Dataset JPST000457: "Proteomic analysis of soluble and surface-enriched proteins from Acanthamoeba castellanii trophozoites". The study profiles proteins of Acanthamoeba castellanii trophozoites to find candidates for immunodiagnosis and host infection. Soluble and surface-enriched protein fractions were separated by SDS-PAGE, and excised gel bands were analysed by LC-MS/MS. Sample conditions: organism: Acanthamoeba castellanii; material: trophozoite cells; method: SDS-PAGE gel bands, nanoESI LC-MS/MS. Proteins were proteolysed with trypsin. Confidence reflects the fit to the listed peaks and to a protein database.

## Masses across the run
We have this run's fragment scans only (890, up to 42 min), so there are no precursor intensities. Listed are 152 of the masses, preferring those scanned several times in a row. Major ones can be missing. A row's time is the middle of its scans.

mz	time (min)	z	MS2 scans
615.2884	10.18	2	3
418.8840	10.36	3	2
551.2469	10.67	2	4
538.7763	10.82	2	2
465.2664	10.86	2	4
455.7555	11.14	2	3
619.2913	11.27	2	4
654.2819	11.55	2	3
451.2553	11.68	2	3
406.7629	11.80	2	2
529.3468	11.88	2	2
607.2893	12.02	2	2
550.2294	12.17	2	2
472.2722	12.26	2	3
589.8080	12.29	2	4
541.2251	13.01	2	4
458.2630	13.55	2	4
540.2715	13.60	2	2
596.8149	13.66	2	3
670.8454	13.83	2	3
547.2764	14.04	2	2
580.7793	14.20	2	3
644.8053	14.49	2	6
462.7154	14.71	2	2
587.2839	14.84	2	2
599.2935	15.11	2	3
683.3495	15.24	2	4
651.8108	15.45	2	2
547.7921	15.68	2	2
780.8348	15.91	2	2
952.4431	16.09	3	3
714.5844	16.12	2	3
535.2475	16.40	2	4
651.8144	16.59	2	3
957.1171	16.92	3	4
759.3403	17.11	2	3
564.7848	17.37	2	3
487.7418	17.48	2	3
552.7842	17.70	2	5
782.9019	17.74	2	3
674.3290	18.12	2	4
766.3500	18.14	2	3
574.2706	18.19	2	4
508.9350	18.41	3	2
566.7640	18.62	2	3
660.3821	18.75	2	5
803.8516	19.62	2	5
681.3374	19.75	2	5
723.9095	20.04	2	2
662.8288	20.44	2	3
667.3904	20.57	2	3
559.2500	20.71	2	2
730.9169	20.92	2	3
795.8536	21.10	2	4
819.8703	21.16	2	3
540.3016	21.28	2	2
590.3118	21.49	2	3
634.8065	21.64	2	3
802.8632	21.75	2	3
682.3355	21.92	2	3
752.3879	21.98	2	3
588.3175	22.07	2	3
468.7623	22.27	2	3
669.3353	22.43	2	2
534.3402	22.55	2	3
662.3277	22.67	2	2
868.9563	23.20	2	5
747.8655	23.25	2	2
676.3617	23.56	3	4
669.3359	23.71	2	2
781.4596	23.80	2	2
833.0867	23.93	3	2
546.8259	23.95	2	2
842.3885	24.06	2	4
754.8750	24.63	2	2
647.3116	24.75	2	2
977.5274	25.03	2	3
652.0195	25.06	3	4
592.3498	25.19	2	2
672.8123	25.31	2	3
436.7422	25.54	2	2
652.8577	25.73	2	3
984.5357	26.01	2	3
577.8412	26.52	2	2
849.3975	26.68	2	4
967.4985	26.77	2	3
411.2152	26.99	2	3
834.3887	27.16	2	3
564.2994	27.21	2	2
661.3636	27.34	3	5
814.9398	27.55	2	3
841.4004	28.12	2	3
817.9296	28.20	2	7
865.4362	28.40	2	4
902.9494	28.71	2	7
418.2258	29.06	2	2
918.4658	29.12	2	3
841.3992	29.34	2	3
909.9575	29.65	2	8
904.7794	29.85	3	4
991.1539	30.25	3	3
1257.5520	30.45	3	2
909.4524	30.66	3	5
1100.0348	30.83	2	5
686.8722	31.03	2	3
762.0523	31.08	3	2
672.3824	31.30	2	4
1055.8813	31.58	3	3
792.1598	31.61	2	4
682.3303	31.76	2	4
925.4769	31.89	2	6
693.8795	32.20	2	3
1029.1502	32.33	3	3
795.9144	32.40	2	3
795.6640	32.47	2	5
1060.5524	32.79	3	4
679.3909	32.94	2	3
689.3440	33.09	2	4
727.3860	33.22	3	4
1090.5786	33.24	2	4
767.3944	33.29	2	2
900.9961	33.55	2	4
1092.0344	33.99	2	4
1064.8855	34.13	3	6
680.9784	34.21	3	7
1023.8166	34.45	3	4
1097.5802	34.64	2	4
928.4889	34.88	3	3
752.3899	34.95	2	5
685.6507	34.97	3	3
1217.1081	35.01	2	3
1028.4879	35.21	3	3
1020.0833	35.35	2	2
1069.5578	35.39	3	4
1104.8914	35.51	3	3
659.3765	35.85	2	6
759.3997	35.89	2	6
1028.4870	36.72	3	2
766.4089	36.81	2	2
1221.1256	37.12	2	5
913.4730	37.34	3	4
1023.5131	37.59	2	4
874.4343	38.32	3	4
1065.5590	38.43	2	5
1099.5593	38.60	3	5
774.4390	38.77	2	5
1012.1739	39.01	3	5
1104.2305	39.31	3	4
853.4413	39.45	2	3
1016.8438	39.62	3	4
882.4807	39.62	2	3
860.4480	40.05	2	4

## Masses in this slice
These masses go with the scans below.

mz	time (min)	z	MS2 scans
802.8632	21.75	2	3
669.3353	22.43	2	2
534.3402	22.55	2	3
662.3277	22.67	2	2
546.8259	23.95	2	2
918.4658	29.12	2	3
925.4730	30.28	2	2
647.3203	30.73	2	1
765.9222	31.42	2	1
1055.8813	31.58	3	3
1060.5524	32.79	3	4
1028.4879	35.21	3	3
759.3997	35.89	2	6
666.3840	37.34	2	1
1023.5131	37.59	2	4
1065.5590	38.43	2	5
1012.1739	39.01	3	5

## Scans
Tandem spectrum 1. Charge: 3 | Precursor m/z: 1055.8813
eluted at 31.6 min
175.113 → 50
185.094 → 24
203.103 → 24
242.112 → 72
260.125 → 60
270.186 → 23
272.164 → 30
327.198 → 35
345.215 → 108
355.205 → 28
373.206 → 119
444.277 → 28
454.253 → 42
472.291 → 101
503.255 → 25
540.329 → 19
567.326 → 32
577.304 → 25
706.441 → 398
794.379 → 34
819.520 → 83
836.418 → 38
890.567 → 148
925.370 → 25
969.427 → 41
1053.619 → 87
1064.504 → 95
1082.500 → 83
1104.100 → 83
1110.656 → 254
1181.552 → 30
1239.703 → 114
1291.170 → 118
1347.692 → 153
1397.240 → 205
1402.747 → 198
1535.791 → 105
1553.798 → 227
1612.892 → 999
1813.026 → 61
Assignment: TTGIVLDSGDGVTHTVPIYEGYALPHAILR, probability 99%
Fragment annotation:
- 175.113: y1
- 185.094: b2-H2O
- 203.103: b2
- 242.112: b3-H2O
- 260.125: b3
- 270.186: internal-GIV
- 272.164: internal-TGI
- 345.215: y6-NH3 2+
- 355.205: b4-H2O
- 373.206: b4
- 454.253: b5-H2O
- 472.291: b5
- 503.255: internal-PIYE
- 706.441: y6
- 819.520: y7
- 890.567: y8
- 1053.619: y9
- 1104.100: y20 2+
- 1110.656: y10
- 1239.703: y11
- 1291.170: y24 2+
- 1347.692: b26 2+
- 1397.240: y26 2+
- 1402.747: y12
- 1535.791: b16-H2O
- 1553.798: b16
- 1612.892: y14
- 1813.026: y16

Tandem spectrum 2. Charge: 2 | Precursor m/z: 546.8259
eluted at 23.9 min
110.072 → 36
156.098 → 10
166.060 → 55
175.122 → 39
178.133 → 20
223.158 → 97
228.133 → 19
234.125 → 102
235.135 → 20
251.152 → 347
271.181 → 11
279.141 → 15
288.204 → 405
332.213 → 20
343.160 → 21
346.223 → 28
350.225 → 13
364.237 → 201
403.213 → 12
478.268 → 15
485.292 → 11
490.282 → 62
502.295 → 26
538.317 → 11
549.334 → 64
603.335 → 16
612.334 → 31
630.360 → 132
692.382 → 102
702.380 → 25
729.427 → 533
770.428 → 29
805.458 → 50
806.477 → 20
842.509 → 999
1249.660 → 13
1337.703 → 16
Assignment: LHLVQVDLR, probability 98%
Fragment annotation:
- 110.072: imm(H)
- 175.122: y1
- 223.158: a2
- 228.133: internal-VQ
- 251.152: b2
- 271.181: y2-NH3
- 288.204: y2
- 343.160: internal-QVD
- 346.223: b3-H2O
- 350.225: internal-HLV
- 364.237: b3
- 490.282: y8 2+
- 502.295: y4
- 538.317: precursor-NH3 2+
- 630.360: y5
- 729.427: y6
- 805.458: b7
- 842.509: y7

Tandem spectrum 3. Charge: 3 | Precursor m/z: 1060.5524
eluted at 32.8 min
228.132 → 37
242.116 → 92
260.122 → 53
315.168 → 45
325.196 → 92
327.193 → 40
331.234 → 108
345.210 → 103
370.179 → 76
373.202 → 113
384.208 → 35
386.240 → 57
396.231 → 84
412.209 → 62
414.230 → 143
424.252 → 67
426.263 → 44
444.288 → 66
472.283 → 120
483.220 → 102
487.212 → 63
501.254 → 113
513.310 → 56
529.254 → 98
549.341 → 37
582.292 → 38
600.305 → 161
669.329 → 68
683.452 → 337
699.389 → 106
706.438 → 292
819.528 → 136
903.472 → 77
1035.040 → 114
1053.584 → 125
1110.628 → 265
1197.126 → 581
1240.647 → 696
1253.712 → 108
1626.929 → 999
Assignment: TTGIVLDSGDGVTHTVPIYE(+14.02)GYALPHAILR, probability 40% / something unlisted, probability 60%
Fragment annotation:
- 242.116: b3-H2O
- 260.122: b3
- 345.210: y6-NH3 2+
- 373.202: b4
- 472.283: b5
- 706.438: y6
- 819.528: y7
- 1053.584: y9
- 1110.628: y10
- 1197.126: y22 2+
- 1240.647: y23 2+
- 1253.712: y11
- 1626.929: y14

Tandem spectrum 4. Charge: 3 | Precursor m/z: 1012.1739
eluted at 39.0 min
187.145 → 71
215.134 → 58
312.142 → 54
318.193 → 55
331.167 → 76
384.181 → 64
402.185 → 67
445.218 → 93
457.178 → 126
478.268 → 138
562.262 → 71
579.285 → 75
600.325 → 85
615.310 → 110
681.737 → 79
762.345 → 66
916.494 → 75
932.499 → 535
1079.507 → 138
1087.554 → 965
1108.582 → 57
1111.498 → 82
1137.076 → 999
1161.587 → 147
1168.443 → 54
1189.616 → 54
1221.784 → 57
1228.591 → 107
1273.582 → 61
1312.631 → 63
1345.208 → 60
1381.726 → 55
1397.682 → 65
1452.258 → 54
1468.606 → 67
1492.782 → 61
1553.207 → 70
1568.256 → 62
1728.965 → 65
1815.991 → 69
Assignment: ITDDGLFVTVVNSIERDDIPVEEGFVR, probability 60% / something unlisted, probability 40%
Fragment annotation:
- 187.145: a2
- 215.134: b2
- 312.142: b3-H2O
- 478.268: y4
- 615.310: b6
- 762.345: b7
- 932.499: y8
- 1087.554: y19 2+
- 1137.076: y20 2+
- 1452.258: y26-H2O 2+

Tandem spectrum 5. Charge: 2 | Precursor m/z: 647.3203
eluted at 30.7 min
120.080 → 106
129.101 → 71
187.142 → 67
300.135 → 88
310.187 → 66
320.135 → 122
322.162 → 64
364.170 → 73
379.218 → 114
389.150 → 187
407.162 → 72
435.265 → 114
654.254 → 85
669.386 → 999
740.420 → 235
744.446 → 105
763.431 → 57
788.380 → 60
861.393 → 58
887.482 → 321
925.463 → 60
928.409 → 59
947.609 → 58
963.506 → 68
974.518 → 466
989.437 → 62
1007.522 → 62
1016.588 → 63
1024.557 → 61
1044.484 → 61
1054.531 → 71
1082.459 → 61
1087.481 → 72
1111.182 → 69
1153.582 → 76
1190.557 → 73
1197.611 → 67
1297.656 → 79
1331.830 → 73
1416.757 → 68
Assignment: DGFSFAPHFLR, probability 99%
Fragment annotation:
- 120.080: imm(F)
- 320.135: b3
- 389.150: b4-H2O
- 407.162: b4
- 435.265: y3
- 669.386: y5
- 740.420: y6
- 887.482: y7
- 974.518: y8

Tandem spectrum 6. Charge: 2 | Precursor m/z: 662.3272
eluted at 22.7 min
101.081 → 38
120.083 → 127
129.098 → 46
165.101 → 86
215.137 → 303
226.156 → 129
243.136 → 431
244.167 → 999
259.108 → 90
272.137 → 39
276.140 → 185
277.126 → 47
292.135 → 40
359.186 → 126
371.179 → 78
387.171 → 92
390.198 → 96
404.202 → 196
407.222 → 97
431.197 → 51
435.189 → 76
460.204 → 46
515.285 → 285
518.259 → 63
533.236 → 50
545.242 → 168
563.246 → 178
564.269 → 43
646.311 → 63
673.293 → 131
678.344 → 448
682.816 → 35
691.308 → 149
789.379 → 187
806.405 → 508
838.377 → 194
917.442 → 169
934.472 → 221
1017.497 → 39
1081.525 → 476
Assignment: LQ(+0.98)FQQYGVDPK, probability 98%
Fragment annotation:
- 120.083: imm(F)
- 129.098: y1-H2O
- 215.137: a2
- 226.156: y2-H2O
- 243.136: b2
- 244.167: y2
- 359.186: y3
- 390.198: b3
- 435.189: internal-YGVD
- 515.285: y5
- 518.259: b4
- 533.236: internal-Q(+0.98)FQQ
- 646.311: b5
- 678.344: y6
- 789.379: y7-NH3
- 806.405: y7
- 917.442: y8-NH3
- 934.472: y8
- 1081.525: y9

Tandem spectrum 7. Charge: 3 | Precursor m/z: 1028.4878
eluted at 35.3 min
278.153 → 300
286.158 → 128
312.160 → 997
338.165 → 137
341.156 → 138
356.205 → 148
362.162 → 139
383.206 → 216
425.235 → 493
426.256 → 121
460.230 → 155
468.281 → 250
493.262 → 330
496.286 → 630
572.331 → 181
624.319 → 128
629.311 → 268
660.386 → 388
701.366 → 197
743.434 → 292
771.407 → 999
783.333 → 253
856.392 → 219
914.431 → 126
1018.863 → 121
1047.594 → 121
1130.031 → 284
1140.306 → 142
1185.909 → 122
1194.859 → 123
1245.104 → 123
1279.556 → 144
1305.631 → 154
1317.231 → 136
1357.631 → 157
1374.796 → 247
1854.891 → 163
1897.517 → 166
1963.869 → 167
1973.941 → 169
Assignment: APE(+14.02)ALFQPSFLGMESAGIHETTYNSIMK, probability 40% / something unlisted, probability 60%
Fragment annotation:
- 278.153: y2
- 312.160: b3
- 383.206: b4
- 460.230: internal-FQPS
- 468.281: a5
- 496.286: b5
- 771.407: b7
- 856.392: y7
- 1963.869: y18-H2O

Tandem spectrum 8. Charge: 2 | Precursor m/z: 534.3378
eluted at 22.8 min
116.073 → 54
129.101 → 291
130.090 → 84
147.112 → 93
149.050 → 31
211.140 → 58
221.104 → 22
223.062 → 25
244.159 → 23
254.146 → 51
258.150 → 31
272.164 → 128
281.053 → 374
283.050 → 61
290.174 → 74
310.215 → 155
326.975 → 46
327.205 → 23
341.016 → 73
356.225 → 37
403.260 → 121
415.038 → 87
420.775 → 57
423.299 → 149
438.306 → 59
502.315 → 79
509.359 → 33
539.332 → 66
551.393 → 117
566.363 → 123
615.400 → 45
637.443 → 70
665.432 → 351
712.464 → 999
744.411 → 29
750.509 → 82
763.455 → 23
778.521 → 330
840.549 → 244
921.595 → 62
Assignment: GGIKPLVLE(+14.02)K, probability 90%
Fragment annotation:
- 129.101: y1-H2O
- 130.090: y1-NH3
- 147.112: y1
- 211.140: internal-PL
- 272.164: y2-H2O
- 290.174: y2
- 310.215: internal-PLV
- 356.225: b4
- 403.260: y3
- 420.775: y7 2+
- 423.299: internal-PLVL
- 438.306: internal-KPLV
- 502.315: y4
- 566.363: b6
- 615.400: y5
- 637.443: a7
- 665.432: b7
- 712.464: y6
- 750.509: a8
- 778.521: b8
- 840.549: y7
- 921.595: b9

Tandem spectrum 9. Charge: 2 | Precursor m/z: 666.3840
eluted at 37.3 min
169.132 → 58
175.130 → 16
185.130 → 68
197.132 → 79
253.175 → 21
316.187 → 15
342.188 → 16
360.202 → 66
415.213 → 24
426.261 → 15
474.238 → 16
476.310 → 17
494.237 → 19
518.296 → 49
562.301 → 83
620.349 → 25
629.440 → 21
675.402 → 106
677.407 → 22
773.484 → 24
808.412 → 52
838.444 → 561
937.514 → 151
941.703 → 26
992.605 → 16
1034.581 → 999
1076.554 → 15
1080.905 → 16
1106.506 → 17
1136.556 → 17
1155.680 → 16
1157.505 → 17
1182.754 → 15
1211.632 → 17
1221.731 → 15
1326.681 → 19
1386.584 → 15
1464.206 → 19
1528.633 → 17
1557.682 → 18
Assignment: IALPVYLFE(+14.02)PR, probability 80% / IALPVYLFEPR(+14.02), probability 5% / something unlisted, probability 15%
The peaks do not settle the modification site.
Fragment annotation for the first candidate:
- 169.132: internal-PV-CO
- 185.130: b2
- 197.132: internal-PV
- 476.310: b5-H2O
- 562.301: y4
- 620.349: internal-PVYLF
- 675.402: y5
- 838.444: y6
- 937.514: y7
- 1034.581: y8

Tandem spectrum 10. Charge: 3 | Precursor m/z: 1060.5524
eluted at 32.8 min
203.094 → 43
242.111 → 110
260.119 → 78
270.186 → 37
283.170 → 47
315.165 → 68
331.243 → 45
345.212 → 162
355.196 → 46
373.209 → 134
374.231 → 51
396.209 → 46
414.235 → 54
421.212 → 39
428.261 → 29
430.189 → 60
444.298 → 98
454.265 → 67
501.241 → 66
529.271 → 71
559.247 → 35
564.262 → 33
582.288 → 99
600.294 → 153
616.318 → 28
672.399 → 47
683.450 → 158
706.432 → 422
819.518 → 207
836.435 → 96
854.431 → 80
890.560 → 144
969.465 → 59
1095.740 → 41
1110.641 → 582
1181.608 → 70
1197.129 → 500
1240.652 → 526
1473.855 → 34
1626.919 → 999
Assignment: TTGIVLDSGDGVTHTVPIYE(+14.02)GYALPHAILR, probability 35% / something unlisted, probability 65%
Fragment annotation:
- 242.111: b3-H2O
- 260.119: b3
- 270.186: internal-GIV
- 345.212: y6-NH3 2+
- 355.196: b4-H2O
- 373.209: b4
- 454.265: b5-H2O
- 706.432: y6
- 819.518: y7
- 890.560: y8
- 1110.641: y10
- 1197.129: y22 2+
- 1240.652: y23 2+
- 1626.919: y14

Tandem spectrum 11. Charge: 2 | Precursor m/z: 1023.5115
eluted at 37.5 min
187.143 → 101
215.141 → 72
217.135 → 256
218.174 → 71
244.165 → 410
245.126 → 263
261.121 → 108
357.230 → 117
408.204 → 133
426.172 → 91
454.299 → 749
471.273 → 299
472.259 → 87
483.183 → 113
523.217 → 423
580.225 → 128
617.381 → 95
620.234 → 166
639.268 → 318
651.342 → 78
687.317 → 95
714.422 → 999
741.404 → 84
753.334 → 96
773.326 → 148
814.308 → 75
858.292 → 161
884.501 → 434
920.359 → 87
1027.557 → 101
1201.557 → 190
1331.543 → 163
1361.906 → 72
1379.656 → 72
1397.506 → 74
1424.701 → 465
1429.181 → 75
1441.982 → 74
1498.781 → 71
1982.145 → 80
Assignment: TLPFYDDYFGIPYPLPK, probability 90%
Fragment annotation:
- 187.143: a2
- 215.141: b2
- 217.135: internal-PF-CO
- 244.165: y2
- 245.126: internal-PF
- 261.121: internal-PY
- 454.299: y4
- 483.183: internal-DYFG
- 523.217: internal-PFYD
- 617.381: y5
- 714.422: y6
- 884.501: y8
- 1201.557: b10-H2O
- 1424.701: y12

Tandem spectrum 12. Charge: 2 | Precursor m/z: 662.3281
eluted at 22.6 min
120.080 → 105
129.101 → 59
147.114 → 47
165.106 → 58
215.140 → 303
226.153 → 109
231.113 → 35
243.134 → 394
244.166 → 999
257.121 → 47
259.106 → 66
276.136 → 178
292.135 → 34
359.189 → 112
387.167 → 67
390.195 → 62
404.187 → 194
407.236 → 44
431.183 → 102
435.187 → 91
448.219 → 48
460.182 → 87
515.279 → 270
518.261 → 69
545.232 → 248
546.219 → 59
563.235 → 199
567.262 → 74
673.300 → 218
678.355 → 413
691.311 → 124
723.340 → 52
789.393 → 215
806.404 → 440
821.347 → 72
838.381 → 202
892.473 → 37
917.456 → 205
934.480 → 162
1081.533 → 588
The same precursor as scan 6 and at about the same time. Recurring here: scan 6's b4, y2, y3, y5, y6, y7, y8 and y9.
Assignment: LQ(+0.98)FQQYGVDPK, probability 98%
Fragment annotation:
- 120.080: imm(F)
- 129.101: y1-H2O
- 147.114: y1
- 215.140: a2
- 226.153: y2-H2O
- 243.134: b2
- 244.166: y2
- 257.121: internal-QQ
- 276.136: internal-FQ
- 359.189: y3
- 390.195: b3
- 404.187: internal-FQQ
- 435.187: internal-YGVD
- 448.219: internal-QYGV
- 515.279: y5
- 518.261: b4
- 567.262: internal-FQQY
- 678.355: y6
- 789.393: y7-NH3
- 806.404: y7
- 917.456: y8-NH3
- 934.480: y8
- 1081.533: y9

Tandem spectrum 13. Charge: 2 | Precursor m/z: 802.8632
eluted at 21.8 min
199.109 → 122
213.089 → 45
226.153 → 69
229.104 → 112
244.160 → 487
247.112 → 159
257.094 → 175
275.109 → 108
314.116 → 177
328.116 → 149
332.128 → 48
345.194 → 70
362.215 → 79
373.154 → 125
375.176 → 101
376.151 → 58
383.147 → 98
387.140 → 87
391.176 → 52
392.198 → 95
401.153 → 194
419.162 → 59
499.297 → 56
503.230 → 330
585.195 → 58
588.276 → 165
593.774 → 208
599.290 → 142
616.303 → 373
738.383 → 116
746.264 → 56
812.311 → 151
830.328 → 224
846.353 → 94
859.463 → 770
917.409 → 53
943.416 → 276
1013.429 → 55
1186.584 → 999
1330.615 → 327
Assignment: E(+14.02)MGSPDDPYNQIPK, probability 40% / something unlisted, probability 60%
Fragment annotation:
- 213.089: internal-PD
- 226.153: y2-H2O
- 244.160: y2
- 247.112: a2
- 257.094: b2-H2O
- 275.109: b2
- 314.116: b3-H2O
- 328.116: internal-PDD
- 332.128: b3
- 373.154: internal-MGSP
- 376.151: internal-DPY
- 401.153: b4-H2O
- 419.162: b4
- 503.230: internal-PYNQ
- 593.774: y10 2+
- 616.303: internal-PYNQI
- 746.264: b7
- 859.463: y7
- 1186.584: y10
- 1330.615: y12

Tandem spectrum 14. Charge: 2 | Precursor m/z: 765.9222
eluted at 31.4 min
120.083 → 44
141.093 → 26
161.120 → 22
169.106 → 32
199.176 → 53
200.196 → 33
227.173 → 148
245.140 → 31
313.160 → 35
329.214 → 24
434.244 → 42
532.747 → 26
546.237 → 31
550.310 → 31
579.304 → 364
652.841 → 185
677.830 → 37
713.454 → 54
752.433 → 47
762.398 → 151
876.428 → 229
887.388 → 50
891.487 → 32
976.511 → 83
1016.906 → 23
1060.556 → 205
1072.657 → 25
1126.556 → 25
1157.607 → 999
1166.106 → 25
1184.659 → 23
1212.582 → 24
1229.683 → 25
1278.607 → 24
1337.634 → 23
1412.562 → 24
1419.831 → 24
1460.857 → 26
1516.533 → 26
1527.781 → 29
Assignment: LLFPALNVNDSVTK, probability 99%
Fragment annotation:
- 120.083: imm(F)
- 199.176: a2
- 227.173: b2
- 329.214: y3-H2O
- 434.244: y4
- 579.304: y11 2+
- 652.841: y12 2+
- 752.433: b7-NH3
- 762.398: y7
- 876.428: y8
- 1060.556: y10
- 1157.607: y11
- 1184.659: b11

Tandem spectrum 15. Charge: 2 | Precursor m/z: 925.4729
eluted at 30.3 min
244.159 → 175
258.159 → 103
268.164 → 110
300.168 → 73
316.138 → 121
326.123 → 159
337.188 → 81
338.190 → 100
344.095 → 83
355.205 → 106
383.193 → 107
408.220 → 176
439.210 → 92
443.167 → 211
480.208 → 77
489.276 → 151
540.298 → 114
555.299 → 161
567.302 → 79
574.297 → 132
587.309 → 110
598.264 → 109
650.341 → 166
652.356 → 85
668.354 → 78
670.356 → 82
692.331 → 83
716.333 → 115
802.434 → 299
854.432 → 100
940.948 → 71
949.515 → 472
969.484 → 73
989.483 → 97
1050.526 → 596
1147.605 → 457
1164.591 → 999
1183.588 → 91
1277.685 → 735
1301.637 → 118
Assignment: none found

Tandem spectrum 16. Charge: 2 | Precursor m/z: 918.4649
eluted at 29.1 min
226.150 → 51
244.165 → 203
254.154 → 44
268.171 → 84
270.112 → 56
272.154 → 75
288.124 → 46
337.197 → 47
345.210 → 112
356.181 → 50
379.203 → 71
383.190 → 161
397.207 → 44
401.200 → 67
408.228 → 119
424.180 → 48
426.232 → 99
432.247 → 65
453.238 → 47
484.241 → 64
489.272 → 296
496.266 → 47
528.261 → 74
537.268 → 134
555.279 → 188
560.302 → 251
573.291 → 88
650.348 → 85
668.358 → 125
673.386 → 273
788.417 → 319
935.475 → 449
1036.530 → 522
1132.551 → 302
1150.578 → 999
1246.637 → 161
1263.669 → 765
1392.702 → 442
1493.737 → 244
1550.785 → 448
Assignment: ATLGTELNTFDLAGSTPK, probability 99%
Fragment annotation:
- 244.165: y2
- 268.171: b3-H2O
- 270.112: internal-GTE-H2O
- 288.124: internal-GTE
- 345.210: y3
- 401.200: internal-LGTE
- 426.232: b5-H2O
- 432.247: y4
- 489.272: y5
- 555.279: b6-H2O
- 560.302: y6
- 573.291: b6
- 668.358: b7-H2O
- 673.386: y7
- 788.417: y8
- 935.475: y9
- 1036.530: y10
- 1132.551: y11-H2O
- 1150.578: y11
- 1246.637: y12-NH3
- 1263.669: y12
- 1392.702: y13
- 1493.737: y14
- 1550.785: y15

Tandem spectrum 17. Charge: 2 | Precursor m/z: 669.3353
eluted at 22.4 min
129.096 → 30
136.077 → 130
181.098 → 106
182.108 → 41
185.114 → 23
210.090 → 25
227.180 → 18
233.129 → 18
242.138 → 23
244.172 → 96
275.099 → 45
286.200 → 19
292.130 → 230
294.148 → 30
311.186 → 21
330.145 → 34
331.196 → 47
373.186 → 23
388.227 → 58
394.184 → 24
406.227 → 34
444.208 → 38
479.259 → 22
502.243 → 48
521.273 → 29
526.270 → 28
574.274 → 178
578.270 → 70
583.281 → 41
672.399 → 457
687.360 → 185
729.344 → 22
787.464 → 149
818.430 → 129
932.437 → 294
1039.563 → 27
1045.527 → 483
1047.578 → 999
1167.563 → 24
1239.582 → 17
Assignment: YQINMIGEGSPK picked at isotope +1, probability 90%
Fragment annotation:
- 136.077: imm(Y)
- 244.172: y2
- 275.099: b2-NH3
- 292.130: b2
- 331.196: y3
- 388.227: y4
- 502.243: b4-NH3
- 574.274: y6
- 687.360: y7
- 818.430: y8
- 932.437: y9
- 1045.527: y10

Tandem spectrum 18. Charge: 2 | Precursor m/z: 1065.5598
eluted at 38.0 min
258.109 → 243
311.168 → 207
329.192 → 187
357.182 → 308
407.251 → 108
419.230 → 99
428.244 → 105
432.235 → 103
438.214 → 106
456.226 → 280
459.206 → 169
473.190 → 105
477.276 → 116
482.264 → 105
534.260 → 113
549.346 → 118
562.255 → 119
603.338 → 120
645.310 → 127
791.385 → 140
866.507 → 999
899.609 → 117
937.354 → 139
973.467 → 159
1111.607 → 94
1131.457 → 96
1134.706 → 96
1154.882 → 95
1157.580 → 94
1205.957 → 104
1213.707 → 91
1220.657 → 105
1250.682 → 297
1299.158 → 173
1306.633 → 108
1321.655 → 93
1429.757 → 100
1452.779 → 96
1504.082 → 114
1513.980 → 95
Assignment: not identified

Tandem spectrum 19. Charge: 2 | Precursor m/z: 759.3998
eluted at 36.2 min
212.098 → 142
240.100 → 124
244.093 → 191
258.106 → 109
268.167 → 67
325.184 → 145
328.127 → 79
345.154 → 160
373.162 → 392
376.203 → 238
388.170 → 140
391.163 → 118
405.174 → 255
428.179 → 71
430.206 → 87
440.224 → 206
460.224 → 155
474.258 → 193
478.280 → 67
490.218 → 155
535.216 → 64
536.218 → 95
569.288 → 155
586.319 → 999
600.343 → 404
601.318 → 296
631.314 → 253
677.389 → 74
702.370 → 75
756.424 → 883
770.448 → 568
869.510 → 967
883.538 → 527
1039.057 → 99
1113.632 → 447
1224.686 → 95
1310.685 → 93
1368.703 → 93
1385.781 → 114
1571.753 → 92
Assignment: E(+14.02)NFMLIGLPNLDK, probability 85% / something unlisted, probability 15%
Fragment annotation:
- 240.100: b2-H2O
- 258.106: b2
- 268.167: internal-GLP
- 325.184: internal-LPN
- 405.174: b3
- 536.218: b4
- 569.288: y5-NH3
- 586.319: y5
- 756.424: y7
- 869.510: y8
- 1113.632: y10

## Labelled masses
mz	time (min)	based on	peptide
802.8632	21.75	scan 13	E(+14.02)MGSPDDPYNQIPK (only a guess)
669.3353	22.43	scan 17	YQINMIGEGSPK picked at isotope +1
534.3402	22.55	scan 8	GGIKPLVLE(+14.02)K
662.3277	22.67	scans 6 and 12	LQ(+0.98)FQQYGVDPK
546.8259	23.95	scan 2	LHLVQVDLR
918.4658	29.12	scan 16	ATLGTELNTFDLAGSTPK
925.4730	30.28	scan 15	unassigned
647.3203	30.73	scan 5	DGFSFAPHFLR
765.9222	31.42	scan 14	LLFPALNVNDSVTK
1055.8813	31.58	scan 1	TTGIVLDSGDGVTHTVPIYEGYALPHAILR
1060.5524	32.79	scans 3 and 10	TTGIVLDSGDGVTHTVPIYE(+14.02)GYALPHAILR (only a guess)
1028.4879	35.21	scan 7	APE(+14.02)ALFQPSFLGMESAGIHETTYNSIMK (only a guess)
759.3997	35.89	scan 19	E(+14.02)NFMLIGLPNLDK
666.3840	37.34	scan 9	IALPVYLFE(+14.02)PR (site uncertain)
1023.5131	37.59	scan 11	TLPFYDDYFGIPYPLPK
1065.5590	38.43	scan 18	unassigned
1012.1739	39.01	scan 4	ITDDGLFVTVVNSIERDDIPVEEGFVR (uncertain)